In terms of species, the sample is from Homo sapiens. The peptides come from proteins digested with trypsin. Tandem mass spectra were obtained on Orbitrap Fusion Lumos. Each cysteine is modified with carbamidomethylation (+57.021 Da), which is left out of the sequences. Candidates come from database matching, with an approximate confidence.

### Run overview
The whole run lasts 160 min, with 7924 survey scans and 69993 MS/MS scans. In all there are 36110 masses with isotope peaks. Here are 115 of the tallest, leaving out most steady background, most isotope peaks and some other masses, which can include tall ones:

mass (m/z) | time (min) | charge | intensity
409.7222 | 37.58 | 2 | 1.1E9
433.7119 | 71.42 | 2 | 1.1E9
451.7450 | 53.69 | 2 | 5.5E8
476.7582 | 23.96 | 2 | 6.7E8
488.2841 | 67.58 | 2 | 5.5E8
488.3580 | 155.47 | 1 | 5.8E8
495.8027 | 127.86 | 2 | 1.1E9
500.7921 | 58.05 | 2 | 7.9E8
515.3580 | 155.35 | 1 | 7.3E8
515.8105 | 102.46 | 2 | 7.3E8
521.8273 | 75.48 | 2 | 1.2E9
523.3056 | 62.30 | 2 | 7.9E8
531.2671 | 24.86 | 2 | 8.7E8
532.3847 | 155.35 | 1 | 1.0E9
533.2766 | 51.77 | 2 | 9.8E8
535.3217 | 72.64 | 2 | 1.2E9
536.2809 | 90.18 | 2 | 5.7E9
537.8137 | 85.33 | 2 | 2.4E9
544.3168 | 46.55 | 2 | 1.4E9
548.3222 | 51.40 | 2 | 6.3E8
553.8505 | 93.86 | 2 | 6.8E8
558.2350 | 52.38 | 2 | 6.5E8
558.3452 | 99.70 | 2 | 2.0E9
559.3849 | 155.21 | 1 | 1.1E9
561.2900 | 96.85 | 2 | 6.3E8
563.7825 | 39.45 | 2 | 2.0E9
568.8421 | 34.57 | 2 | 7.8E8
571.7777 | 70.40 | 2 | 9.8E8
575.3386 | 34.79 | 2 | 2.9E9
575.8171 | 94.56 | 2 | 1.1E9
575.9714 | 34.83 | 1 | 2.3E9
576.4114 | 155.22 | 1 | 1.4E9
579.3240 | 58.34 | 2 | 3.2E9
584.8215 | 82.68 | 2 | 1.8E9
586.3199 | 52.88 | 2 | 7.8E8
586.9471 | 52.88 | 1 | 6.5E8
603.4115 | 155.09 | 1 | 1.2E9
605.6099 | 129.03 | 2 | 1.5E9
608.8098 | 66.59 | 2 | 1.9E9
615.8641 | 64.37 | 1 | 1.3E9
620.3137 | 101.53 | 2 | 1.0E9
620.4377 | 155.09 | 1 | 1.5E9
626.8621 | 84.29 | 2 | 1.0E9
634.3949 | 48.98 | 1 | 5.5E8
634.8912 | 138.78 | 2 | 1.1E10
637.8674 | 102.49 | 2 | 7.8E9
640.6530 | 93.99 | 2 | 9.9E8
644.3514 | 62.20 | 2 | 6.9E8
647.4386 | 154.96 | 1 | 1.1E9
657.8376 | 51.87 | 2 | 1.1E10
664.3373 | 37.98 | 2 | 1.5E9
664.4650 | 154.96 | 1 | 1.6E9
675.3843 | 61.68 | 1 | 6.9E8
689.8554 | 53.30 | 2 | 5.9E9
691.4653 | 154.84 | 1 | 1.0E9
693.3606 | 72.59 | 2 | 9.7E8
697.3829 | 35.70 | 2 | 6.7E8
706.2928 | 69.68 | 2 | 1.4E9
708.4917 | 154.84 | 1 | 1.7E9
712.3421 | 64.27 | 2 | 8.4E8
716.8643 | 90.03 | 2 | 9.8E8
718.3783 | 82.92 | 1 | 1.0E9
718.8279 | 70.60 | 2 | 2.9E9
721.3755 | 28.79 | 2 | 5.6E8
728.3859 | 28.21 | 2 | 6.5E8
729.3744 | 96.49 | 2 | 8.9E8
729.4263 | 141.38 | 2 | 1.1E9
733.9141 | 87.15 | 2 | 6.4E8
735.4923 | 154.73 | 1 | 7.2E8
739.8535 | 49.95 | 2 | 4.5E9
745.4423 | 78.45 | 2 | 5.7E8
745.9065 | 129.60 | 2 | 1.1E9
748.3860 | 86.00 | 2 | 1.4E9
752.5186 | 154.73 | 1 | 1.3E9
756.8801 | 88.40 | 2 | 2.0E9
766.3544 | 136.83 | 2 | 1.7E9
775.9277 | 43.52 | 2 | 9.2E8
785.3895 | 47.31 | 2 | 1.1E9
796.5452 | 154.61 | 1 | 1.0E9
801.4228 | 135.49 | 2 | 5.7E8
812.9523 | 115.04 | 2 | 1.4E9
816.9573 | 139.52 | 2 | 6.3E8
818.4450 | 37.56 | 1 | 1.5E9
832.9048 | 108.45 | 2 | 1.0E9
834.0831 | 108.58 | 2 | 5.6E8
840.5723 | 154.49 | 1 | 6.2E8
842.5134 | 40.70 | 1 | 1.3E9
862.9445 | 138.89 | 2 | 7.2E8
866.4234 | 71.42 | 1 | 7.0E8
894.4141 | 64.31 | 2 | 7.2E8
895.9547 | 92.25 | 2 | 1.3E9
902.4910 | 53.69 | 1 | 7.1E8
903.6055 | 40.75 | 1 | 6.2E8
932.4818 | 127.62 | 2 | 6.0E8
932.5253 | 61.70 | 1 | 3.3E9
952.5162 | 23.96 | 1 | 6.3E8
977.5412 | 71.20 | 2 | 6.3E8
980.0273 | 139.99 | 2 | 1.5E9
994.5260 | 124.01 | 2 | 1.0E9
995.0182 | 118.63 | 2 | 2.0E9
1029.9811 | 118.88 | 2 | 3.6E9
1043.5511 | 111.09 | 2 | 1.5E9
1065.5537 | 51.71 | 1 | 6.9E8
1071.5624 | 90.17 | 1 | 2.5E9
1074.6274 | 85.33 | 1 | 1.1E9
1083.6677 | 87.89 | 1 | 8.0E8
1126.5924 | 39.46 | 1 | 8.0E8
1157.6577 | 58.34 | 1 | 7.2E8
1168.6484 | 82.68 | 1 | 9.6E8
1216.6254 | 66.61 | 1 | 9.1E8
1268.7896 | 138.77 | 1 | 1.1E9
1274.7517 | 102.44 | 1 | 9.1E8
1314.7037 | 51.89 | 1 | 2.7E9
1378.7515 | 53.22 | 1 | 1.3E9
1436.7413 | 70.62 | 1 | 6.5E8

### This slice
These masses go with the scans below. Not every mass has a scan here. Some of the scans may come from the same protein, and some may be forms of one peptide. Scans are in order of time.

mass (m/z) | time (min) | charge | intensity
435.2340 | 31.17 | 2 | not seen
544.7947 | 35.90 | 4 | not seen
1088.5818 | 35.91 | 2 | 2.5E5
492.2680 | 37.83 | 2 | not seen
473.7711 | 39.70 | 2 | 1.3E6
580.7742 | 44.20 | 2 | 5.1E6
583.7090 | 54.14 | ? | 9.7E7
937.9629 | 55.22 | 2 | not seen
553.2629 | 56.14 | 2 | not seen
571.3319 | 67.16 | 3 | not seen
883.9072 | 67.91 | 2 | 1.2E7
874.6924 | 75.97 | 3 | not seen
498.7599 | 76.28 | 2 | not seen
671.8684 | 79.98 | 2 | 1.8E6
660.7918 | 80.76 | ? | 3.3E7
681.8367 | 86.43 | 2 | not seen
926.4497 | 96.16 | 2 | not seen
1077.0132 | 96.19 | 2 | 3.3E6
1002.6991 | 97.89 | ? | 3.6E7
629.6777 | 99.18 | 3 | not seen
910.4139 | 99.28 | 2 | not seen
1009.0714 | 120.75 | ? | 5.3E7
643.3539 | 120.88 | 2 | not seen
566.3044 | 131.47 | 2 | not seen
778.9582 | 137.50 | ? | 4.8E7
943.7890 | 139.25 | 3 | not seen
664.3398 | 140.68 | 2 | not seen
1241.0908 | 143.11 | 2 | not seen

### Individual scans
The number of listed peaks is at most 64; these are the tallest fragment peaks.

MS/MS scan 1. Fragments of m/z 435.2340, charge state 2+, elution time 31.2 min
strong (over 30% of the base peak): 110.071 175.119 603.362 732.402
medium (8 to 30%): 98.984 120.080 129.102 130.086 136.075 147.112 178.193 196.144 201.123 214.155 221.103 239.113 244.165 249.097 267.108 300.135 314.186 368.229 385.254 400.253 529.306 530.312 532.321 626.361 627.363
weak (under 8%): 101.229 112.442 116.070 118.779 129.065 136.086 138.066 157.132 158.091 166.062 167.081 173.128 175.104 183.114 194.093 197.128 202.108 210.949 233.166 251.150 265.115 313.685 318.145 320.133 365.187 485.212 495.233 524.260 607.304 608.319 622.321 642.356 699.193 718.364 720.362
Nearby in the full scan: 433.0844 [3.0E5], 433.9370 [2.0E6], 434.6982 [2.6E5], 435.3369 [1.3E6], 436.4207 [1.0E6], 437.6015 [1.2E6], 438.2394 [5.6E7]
Peak identities:
110.071: immonium H
732.402: y6
175.119: y1
603.362: y5
267.108: b2
239.113: a2
249.097: b2-H2O
368.229: y3-NH3
120.080: immonium F
385.254: y3
532.321: y4
485.212: b4
320.133: b3-H2O
158.091: y1-NH3
Peptide: HEAFPLR
Confidence in the match: confident, 99%

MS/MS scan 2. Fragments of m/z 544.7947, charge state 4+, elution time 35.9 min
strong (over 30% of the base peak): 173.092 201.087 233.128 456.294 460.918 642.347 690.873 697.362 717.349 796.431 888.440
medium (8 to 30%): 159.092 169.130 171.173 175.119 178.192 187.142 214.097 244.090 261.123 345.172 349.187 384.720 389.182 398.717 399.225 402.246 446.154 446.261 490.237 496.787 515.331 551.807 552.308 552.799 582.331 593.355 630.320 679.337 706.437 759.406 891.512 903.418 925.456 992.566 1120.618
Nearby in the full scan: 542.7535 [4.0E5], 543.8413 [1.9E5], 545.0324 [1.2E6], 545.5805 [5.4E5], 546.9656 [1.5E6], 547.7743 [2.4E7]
Peak identities:
697.362: b6
456.294: y4
796.431: b7
460.918: y12+++
690.873: y12++
642.347: y11++
233.128: b6+++
552.308: y10-NH3++
593.355: y5
992.566: y9
349.187: b6++
175.119: y1
891.512: y8
496.787: y9++
706.437: y6
261.123: PY internal
1120.618: y10
389.182: PYQ internal
398.717: b7++
630.320: b17+++
582.331: b5
551.807: y10-H2O++
446.261: y8++
Peptide: KREPADVPYQTGQLHPAIR
Confidence in the match: confident, 99%

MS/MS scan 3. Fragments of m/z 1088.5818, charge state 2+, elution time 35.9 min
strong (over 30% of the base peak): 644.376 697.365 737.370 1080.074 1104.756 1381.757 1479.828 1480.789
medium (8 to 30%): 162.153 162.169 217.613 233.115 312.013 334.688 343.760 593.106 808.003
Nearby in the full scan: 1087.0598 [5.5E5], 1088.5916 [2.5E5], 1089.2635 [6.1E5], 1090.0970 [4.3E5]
Peak identities:
697.365: b6
1479.828: y13
1080.074: p-NH3++
Peptide: KREPADVPYQTGQLHPAIR
Confidence in the match: possible, 60%

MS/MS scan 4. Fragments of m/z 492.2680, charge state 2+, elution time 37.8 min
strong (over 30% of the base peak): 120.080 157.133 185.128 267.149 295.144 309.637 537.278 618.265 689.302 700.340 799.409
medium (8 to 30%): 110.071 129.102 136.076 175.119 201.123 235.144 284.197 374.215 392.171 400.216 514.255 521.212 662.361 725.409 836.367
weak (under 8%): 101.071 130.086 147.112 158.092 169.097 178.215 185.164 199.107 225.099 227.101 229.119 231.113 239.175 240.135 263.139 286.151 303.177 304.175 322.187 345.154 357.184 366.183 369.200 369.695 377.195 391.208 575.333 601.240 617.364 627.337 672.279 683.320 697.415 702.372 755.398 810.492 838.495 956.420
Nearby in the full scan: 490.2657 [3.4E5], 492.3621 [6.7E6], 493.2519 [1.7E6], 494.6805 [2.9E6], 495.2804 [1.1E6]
Peak identities:
700.340: y5
799.409: y6
157.133: a2
537.278: y4
185.128: b2
175.119: y1
136.076: immonium Y
374.215: y3
284.197: b3
303.177: y2
357.184: y3-NH3
286.151: y2-NH3
158.092: y1-NH3
101.071: immonium Q
683.320: y5-NH3
Peptide: ALVYYAQR
Confidence in the match: confident, 99%
Apparently also in the isolation window: FFAPECGR, 2+, precursor 492.22. Ions: b2 295.144, b3 366.183, y3 392.171, y4 521.212, y5 618.265, y6 689.302, y7 836.367

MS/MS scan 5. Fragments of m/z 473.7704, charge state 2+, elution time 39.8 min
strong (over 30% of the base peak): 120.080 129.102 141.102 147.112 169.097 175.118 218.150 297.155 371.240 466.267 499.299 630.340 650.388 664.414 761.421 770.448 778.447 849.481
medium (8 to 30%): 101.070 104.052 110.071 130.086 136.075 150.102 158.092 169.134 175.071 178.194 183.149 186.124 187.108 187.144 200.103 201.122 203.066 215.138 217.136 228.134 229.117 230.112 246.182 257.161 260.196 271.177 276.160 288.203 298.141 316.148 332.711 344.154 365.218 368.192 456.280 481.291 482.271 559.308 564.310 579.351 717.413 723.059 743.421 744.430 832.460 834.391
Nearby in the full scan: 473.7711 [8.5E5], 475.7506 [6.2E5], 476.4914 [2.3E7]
Peak identities:
141.102: a2
849.481: y8
169.097: b2
778.447: y7
129.102: y1-H2O
147.112: y1
650.388: y6
120.080: immonium F
761.421: y7-NH3
466.267: y4
218.150: y2
297.155: b3
365.218: y3
101.070: immonium Q
579.351: y5
130.086: y1-NH3
215.138: LT internal
368.192: b4
200.103: AQ internal
564.310: b6-H2O
201.122: y2-NH3
187.144: LT-CO internal
832.460: y8-NH3
Peptide: PAQALTFAK
Confidence in the match: confident, 99%

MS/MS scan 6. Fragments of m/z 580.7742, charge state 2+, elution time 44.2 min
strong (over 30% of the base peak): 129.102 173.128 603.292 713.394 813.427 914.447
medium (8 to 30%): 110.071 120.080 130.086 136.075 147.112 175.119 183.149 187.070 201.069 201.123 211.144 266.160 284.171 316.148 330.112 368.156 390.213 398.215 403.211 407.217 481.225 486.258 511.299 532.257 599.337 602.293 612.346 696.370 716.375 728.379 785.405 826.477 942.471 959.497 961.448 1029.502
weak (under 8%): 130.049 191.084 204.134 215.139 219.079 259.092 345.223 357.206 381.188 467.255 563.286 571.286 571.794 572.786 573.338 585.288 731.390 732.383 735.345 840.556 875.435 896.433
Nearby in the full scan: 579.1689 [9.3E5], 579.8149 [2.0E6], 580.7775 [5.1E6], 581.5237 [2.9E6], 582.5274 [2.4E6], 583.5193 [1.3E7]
Peak identities:
813.427: y7
603.292: y5
403.211: y3
407.217: y7++
716.375: y6
1029.502: y9
330.112: b3-H2O
175.119: y1
398.215: y7-H2O++
532.257: y4
201.069: b2-H2O
942.471: y8
219.079: b2
191.084: a2
Peptide: MSEPIAEPMR
Confidence in the match: confident, 99%

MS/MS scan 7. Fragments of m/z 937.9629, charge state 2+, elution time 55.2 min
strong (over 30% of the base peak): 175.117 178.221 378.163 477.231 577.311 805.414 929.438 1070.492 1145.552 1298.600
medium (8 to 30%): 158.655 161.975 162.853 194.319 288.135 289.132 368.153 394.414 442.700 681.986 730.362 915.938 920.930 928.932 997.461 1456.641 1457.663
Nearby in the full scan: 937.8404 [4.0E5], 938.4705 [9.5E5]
Peak identities:
1298.600: b12
577.311: y5
1070.492: b10
1145.552: y10
175.117: y1
805.414: y7
929.438: p-NH3++
730.362: b7
289.132: y2-NH3
288.135: b3
Peptide: VMGATNRPQDLDSAIMR
Confidence in the match: probable, 90%

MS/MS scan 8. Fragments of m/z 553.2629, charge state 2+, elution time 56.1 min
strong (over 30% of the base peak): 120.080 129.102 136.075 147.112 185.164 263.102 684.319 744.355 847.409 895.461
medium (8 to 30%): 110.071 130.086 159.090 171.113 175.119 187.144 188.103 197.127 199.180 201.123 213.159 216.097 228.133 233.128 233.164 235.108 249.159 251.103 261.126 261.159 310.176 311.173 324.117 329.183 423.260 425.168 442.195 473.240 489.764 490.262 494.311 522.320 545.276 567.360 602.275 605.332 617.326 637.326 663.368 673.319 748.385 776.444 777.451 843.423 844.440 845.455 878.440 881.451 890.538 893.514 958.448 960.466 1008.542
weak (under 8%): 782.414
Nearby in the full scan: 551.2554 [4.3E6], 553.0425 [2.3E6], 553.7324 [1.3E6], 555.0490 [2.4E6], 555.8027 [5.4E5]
Peak identities:
120.080: immonium F
136.075: immonium Y
147.112: y1
129.102: y1-H2O
263.102: b2
744.355: y6
843.423: y7
235.108: a2
310.176: y2
130.086: y1-NH3
673.319: y5
958.448: y8
473.240: y3
602.275: y4
Peptide: FDVAAEYYK
Confidence in the match: confident, 99%

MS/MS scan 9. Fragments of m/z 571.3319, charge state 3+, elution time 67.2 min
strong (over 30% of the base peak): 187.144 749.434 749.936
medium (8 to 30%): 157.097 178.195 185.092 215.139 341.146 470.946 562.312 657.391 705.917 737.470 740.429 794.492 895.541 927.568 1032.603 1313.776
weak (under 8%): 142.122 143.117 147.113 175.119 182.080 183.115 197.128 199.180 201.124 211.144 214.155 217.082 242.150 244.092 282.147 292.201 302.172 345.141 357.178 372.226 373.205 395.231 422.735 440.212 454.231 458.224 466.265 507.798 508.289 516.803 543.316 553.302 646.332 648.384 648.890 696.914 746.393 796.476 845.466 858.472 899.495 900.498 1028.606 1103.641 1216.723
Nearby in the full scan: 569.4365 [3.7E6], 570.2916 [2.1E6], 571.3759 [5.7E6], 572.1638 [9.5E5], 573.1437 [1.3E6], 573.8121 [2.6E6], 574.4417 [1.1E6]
Peak identities:
187.144: a2
749.936: y15++ iso1
749.434: y15++
705.917: y14++
657.391: y13++
215.139: b2
157.097: SP-CO internal
1032.603: y10
794.492: y8
895.541: y9
1313.776: y13
740.429: y15-H2O++
737.470: y7
185.092: SP internal
470.946: y14+++
1103.641: y11
175.119: y1
302.172: b3
1216.723: y12
197.128: b2-H2O
900.498: b9-H2O
516.803: y10++
696.914: y14-H2O++
648.890: y13-H2O++ iso1
282.147: SPP internal
648.384: y13-H2O++
507.798: y10-H2O++
395.231: ISPP internal
211.144: PL internal
201.124: IS internal
508.289: y10-NH3++
543.316: y11-H2O++
183.115: IS-H2O internal
292.201: y5++
Peptide: TISPPLAHTGPGPVLVR
Confidence in the match: confident, 99%

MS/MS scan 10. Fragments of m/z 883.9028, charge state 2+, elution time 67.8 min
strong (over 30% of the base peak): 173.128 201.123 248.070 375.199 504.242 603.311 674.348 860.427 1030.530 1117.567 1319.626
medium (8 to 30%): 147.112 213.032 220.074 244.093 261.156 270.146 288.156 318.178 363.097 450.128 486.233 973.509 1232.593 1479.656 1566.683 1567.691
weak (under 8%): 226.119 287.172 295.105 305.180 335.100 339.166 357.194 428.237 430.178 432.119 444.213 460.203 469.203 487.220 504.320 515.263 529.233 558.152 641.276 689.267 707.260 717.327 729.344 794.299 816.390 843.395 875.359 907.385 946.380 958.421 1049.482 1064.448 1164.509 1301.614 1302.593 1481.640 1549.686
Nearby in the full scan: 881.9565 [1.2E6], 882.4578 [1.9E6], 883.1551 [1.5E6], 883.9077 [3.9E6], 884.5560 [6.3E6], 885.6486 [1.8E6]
Peak identities:
860.427: y7
1117.567: y10
973.509: y8
907.385: b8
707.260: b6
1481.640: y13
843.395: y7-NH3
794.299: b7
Peptide: VWM[+15.9949]CGGSLEIVPCSR
Confidence in the match: probable, 90%

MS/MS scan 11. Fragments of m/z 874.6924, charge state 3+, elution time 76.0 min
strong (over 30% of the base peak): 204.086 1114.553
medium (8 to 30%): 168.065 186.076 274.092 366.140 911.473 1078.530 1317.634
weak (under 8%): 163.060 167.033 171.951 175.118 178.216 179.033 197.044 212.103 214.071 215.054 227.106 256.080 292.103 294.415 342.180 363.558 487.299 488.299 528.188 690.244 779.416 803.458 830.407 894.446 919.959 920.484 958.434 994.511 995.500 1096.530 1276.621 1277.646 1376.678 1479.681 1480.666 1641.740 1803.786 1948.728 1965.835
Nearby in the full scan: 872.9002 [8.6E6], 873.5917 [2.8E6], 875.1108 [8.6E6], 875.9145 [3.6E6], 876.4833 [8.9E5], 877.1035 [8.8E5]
Peak identities:
204.086: HexNAc oxonium
274.092: NeuAc-H2O oxonium
366.140: HexHexNAc oxonium
168.065: HexNAc-2H2O oxonium
186.076: HexNAc-H2O oxonium
292.103: NeuAc oxonium
1479.681: Y2+Fuc
1276.621: Y1+Fuc
528.188: Hex2HexNAc oxonium
175.118: y1
830.407: y8
Peptide: PANGTSPQR with an N-glycan of about 1695 Da, composition not settled
Confidence in the match: probable, 90%

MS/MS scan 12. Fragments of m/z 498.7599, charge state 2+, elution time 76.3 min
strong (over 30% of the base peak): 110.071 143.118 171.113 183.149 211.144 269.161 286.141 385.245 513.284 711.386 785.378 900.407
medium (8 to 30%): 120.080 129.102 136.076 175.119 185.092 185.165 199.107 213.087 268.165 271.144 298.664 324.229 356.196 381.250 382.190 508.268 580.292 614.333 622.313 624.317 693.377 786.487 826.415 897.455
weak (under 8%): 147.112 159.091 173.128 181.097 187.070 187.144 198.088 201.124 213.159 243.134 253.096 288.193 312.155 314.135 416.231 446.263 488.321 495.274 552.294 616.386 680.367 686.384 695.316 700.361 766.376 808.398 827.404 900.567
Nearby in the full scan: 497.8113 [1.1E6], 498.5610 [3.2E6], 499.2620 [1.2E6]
Peak identities:
513.284: y4
143.118: a2
711.386: y6
171.113: b2
269.161: y2
110.071: immonium H
286.141: b3
826.415: y7
356.196: y6++
693.377: y6-H2O
213.087: DP internal
614.333: y5
185.092: DP-CO internal
120.080: immonium F
897.455: y8
199.107: PT internal
580.292: PTPFH internal
382.190: PFH internal
298.664: y5-H2O++
416.231: y3
808.398: y7-H2O
187.070: AD internal
314.135: DPT internal
495.274: y4-H2O
181.097: PT-H2O internal
Peptide: VADPTPFHI
Confidence in the match: confident, 99%

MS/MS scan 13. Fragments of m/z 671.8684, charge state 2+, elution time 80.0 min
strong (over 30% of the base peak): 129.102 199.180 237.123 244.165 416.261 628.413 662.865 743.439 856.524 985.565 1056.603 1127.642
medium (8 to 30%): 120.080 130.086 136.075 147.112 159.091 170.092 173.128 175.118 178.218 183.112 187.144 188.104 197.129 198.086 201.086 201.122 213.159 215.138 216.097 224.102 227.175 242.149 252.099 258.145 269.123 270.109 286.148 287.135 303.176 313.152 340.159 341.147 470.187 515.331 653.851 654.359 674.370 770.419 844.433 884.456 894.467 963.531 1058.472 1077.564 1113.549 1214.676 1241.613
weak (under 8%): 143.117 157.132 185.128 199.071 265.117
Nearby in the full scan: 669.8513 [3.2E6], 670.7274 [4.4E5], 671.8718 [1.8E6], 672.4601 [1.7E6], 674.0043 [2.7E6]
Peak identities: no ion series assigned
Peptide: unassigned

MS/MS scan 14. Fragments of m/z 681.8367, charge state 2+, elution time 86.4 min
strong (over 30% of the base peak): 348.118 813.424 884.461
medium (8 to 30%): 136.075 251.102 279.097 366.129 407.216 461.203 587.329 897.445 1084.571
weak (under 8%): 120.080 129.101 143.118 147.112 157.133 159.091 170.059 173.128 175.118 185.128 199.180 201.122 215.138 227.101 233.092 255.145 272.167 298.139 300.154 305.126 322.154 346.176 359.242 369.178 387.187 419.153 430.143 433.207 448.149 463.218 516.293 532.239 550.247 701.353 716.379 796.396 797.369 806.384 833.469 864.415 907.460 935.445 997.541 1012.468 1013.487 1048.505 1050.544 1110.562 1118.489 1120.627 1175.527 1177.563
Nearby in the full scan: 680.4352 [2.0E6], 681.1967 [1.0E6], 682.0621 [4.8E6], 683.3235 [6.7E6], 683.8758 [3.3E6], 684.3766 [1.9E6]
Peak identities:
813.424: y7
884.461: y8
348.118: b3-H2O
251.102: a2
366.129: b3
587.329: y5
461.203: b4-H2O
279.097: b2
136.075: immonium Y
1084.571: y10
407.216: y7++
516.293: y4
997.541: y9
201.122: SL internal
173.128: SL-CO internal
175.118: y1
120.080: immonium F
716.379: y6
298.139: APE internal
227.101: PE internal
272.167: y2
550.247: b5
255.145: y2-NH3
157.133: LA-CO internal
185.128: LA internal
796.396: y7-NH3
369.178: APEA internal
532.239: b5-H2O
Peptide: DYSLAPEAPFPR
Confidence in the match: confident, 99%

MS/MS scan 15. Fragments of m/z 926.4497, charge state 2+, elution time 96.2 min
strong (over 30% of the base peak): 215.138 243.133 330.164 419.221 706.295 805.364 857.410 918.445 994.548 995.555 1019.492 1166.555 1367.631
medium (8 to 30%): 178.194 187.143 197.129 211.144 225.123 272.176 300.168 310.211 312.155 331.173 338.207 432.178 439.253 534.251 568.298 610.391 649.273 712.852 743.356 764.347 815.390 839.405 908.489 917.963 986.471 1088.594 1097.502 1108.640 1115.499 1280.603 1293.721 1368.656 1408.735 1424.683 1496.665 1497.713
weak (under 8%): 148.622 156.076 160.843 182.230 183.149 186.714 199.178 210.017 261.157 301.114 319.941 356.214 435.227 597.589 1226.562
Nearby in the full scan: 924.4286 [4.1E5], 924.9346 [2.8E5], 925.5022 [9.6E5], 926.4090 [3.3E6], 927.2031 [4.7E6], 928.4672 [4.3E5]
Peak identities:
706.295: y7
243.133: b2
215.138: a2
1019.492: y10
805.364: y8
1367.631: y13
330.164: LES internal
918.445: y9
1166.555: y11
419.221: y4
534.251: y5
1496.665: y14
1280.603: y12
338.207: b3-H2O
312.155: LES-H2O internal
815.390: b7-H2O
649.273: y6
225.123: b2-H2O
356.214: b3
261.157: y2
Peptide: ELLESNFTLVGDDGTNK
Confidence in the match: confident, 99%

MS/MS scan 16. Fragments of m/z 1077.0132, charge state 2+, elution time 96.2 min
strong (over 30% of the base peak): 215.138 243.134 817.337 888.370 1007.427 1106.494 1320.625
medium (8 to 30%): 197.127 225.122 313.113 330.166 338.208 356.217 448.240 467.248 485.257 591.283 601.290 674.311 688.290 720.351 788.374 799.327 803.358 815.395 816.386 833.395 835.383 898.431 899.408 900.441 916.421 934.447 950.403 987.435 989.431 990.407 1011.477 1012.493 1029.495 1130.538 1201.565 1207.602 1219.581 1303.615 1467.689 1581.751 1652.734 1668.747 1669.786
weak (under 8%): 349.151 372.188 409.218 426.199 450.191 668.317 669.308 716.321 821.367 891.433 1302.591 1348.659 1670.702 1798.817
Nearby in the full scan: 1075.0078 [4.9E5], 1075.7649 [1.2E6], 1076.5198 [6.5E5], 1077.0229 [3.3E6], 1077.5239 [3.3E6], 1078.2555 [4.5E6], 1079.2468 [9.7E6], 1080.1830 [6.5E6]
Against scan 15, the neutral mass is about 301.13 Da heavier. Recurring here: that scan's b2 and b3. Shifted by that mass: that scan's y4 to 720.351 (y7 here), y5 to 835.383 (y8 here), y6 to 950.403 (y9 here), y7 to 1007.427 (y10 here), y8 to 1106.494 (y11 here).
Peak identities:
1007.427: y10
243.134: b2
215.138: a2
1106.494: y11
1320.625: y13
1219.581: y12
338.208: b3-H2O
1467.689: y14
835.383: y8
356.217: b3
720.351: y7
1668.747: y16
815.395: b7-H2O
899.408: y17++
467.248: b4-H2O
833.395: b7
816.386: b7-NH3
950.403: y9
1012.493: y19++
1581.751: y15
448.240: y4
601.290: y12-H2O++
330.166: LES internal
1201.565: y12-H2O
485.257: b4
1303.615: y13-NH3
990.407: y10-NH3
934.447: b8
225.122: b2-H2O
668.317: b6-H2O
349.151: SNF internal
372.188: NKE internal
669.308: b6-NH3
Peptide: ELLESNFTLVGDDGTNKEAT
Confidence in the match: confident, 99%

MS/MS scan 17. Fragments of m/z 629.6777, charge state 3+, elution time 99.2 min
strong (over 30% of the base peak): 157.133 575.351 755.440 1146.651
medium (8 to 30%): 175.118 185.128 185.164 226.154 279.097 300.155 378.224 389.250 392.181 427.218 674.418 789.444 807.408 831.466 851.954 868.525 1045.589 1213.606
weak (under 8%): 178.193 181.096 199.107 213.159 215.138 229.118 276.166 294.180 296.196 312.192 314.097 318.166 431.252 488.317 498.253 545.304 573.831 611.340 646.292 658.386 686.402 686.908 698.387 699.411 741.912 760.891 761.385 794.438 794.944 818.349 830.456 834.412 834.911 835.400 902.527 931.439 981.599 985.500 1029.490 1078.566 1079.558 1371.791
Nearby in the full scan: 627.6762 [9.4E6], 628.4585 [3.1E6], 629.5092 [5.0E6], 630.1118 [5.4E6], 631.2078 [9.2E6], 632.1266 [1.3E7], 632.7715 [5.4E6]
Peak identities:
1146.651: y10
157.133: a2
575.351: y5
226.154: PK internal
851.954: y15++
789.444: y7
389.250: y3
674.418: y6
185.128: b2
1213.606: b11
300.155: b3
175.118: y1
185.164: VI-CO internal
488.317: y4
686.908: y12++ iso1
698.387: PKPFID internal
794.944: y14++ iso1
686.402: y12++
573.831: y10++
902.527: y8
985.500: b9
794.438: y14++
215.138: IT internal
213.159: VI internal
276.166: y2
229.118: LD internal
1371.791: y12
741.912: y13-H2O++
Peptide: ALDSEPKPFIDVSVITR
Confidence in the match: confident, 99%

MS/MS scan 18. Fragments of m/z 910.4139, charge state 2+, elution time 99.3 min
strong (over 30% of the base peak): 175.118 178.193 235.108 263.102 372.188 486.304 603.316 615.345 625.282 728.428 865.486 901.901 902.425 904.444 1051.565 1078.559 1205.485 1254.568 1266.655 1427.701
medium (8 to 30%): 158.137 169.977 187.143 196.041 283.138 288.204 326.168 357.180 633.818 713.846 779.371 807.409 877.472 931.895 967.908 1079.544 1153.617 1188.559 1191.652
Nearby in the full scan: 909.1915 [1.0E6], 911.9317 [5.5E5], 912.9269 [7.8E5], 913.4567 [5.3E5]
Peak identities:
865.486: y7
486.304: y4
1051.565: y8
728.428: y6
901.901: p-NH3++
615.345: y5
235.108: a2
263.102: b2
175.118: y1
1266.655: y10
1205.485: b9
779.371: y12++
713.846: y11++
288.204: y2
Peptide: DFMCNTWHLEPTLR
Confidence in the match: confident, 99%

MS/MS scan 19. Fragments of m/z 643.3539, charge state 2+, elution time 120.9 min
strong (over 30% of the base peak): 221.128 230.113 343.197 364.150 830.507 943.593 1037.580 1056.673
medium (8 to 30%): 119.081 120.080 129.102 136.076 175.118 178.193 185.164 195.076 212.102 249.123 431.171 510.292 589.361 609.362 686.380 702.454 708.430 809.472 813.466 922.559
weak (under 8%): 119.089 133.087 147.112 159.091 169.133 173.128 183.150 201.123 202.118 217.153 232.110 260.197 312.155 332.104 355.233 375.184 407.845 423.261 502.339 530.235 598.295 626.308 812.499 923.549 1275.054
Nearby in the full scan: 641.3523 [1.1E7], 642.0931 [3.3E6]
Peak identities:
221.128: a2
1037.580: y9
364.150: b3
120.080: immonium F
809.472: y7
510.292: y4
249.123: b2
922.559: y8
708.430: y6
129.102: y1-H2O
609.362: y5
136.076: immonium Y
423.261: y3
260.197: y2
147.112: y1
Peptide: TFDLTVVSYLK
Confidence in the match: confident, 99%

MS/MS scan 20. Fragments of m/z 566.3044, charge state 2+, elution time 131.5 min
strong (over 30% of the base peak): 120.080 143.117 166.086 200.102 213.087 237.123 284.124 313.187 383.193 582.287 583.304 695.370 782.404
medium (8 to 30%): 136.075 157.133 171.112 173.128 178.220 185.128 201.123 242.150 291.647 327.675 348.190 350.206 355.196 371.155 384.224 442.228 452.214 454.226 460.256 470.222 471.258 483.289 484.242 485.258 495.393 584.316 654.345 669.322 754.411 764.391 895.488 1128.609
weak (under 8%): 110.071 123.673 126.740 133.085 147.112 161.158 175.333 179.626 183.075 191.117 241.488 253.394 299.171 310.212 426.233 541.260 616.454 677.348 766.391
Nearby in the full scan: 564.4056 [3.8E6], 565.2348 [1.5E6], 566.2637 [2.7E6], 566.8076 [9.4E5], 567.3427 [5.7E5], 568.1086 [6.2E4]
Peak identities:
166.086: y1
120.080: immonium F
582.287: PDAVAQ internal
583.304: b6
313.187: AQL internal
237.123: y2
284.124: PDA internal
782.404: b8
383.193: PDAV internal
173.128: a2
201.123: b2
384.224: AQLA internal
484.242: b5
371.155: SPDA internal
350.206: y3
895.488: b9
454.226: PDAVA internal
242.150: AVA internal
654.345: b7
754.411: a8
764.391: b8-H2O
460.256: y4-H2O
299.171: VAQ internal
Peptide: LSPDAVAQLAF
Confidence in the match: confident, 99%

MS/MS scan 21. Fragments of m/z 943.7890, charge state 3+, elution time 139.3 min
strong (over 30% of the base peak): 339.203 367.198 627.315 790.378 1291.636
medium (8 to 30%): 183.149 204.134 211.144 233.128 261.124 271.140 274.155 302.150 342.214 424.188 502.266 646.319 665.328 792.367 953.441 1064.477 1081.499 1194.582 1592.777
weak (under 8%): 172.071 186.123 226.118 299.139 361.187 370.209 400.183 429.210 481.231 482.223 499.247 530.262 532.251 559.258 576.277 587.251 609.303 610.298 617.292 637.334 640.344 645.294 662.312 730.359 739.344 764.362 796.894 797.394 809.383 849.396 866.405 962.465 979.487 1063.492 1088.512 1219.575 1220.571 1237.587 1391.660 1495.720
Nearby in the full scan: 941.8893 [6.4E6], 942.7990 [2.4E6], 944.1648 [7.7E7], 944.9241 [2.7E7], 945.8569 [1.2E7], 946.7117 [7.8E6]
Peak identities:
627.315: y5
1291.636: y10
790.378: y6
339.203: PLQ internal
367.198: y3
953.441: y7
183.149: PL-CO internal
1081.499: y8
271.140: b3
204.134: y2
261.124: YP internal
1064.477: y8-NH3
424.188: YYP internal
502.266: PLQY internal
211.144: PL internal
646.319: y10++
1194.582: y9
665.328: PLQYY internal
233.128: YP-CO internal
342.214: a4
1592.777: y13
302.150: PGF internal
530.262: y4
1237.587: b12
662.312: b6
186.123: y2-H2O
797.394: y13++ iso1
370.209: b4
400.183: GNVE internal
979.487: b9
796.894: y13++
499.247: b5
482.223: b5-NH3
809.383: b7
1220.571: b12-H2O iso1
645.294: b6-NH3
866.405: b8
640.344: PGFPLQ internal
587.251: YYPY internal
1219.575: b12-H2O
172.071: GN internal
1391.660: b14
1495.720: y12
962.465: b9-NH3
Peptide: VGNVEYFGLGNSPGFPLQYYPYYGK
Confidence in the match: confident, 99%

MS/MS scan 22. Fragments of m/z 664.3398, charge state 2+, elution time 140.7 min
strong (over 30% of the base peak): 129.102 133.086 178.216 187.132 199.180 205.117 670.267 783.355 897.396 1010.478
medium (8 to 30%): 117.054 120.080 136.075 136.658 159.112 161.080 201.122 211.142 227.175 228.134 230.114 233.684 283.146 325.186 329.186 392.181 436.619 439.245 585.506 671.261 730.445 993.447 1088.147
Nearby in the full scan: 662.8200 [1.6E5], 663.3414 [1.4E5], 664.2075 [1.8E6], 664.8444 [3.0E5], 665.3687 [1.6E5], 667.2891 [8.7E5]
Peak identities:
897.396: b8
205.117: y2
670.267: b6
1010.478: b9
783.355: b7
993.447: b9-NH3
Peptide: CPSPPMINLISV
Confidence in the match: probable, 90%

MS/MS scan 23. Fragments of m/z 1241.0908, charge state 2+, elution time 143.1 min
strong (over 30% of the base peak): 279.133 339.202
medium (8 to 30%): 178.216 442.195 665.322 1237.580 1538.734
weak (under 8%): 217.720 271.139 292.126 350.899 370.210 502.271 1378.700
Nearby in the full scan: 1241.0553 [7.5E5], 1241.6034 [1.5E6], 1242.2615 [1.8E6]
Compared with scan 21, the neutral mass is about 348.18 Da lighter. Recurring here: scan 21's b3, b4 and b12. Shifted by that mass: scan 21's y5 to 279.133 (y2 here), y6 to 442.195 (y3 here).
Peak identities:
279.133: y2
339.202: PLQ internal
442.195: y3
1237.580: b12
665.322: PLQYY internal
1538.734: b15
292.126: QY internal
271.139: b3
370.210: b4
Peptide: VGNVEYFGLGNSPGFPLQYYPY
Confidence in the match: probable, 90%

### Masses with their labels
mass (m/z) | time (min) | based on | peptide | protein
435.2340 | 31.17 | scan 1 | HEAFPLR | MAN2A2
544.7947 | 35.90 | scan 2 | KREPADVPYQTGQLHPAIR | PTPRM
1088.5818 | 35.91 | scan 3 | KREPADVPYQTGQLHPAIR (uncertain) | PTPRM, if the peptide is right
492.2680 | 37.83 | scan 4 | ALVYYAQR | LIPE
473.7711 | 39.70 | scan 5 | PAQALTFAK | GPSM1
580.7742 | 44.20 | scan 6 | MSEPIAEPMR | LIPE
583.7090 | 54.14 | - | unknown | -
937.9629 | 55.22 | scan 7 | VMGATNRPQDLDSAIMR | ATAD1
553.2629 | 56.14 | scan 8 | FDVAAEYYK | GPSM1
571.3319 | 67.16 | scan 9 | TISPPLAHTGPGPVLVR | LIPE
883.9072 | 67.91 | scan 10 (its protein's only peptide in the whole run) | VWM[+15.9949]CGGSLEIVPCSR | GALNT14 (or a close relative) (rests on one peptide)
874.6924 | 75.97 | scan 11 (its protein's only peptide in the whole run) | PANGTSPQR with an N-glycan of about 1695 Da, composition not settled | ZNF157 (rests on one peptide)
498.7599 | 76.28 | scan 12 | VADPTPFHI | CBR1
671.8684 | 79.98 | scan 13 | unknown | -
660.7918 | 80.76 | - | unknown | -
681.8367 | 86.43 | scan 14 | DYSLAPEAPFPR | LIPE
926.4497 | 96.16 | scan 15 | ELLESNFTLVGDDGTNK | CCDC47
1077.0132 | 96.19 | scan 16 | ELLESNFTLVGDDGTNKEAT | CCDC47
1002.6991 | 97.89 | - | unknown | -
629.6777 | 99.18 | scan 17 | ALDSEPKPFIDVSVITR | VPS13C
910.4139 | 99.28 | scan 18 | DFMCNTWHLEPTLR | BLTP1
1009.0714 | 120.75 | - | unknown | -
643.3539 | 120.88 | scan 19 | TFDLTVVSYLK | VPS13C
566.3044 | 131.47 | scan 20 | LSPDAVAQLAF | CPT2
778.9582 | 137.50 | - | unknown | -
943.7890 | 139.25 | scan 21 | VGNVEYFGLGNSPGFPLQYYPYYGK | ATP1B1
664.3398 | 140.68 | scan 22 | CPSPPMINLISV | PPT1
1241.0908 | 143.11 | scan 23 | VGNVEYFGLGNSPGFPLQYYPY | ATP1B1

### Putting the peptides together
- Scans 4, 6, 9 and 14: 4 peptides of Hormone-sensitive lipase (LIPE, Q05469). These scans cover residues 424-431, 588-604, 682-693 and 842-851 of its 1076 residues.
- Scans 5 and 8: 2 peptides of G-protein-signaling modulator 1 (GPSM1, Q86YR5). These scans cover residues 265-273 and 345-353 of its 675 residues.
- Scans 15 and 16: 2 peptides of PAT complex subunit CCDC47 (CCDC47, Q96A33). These scans cover residues 173-192 of its 483 residues.
- Scans 17 and 19: 2 peptides of Intermembrane lipid transfer protein VPS13C (VPS13C, Q709C8). These scans cover residues 950-960 and 3232-3248 of its 3753 residues.
- Scans 21 and 23: 2 peptides of Sodium/potassium-transporting ATPase subunit beta-1 (ATP1B1, P05026). These scans cover residues 224-248 of its 303 residues.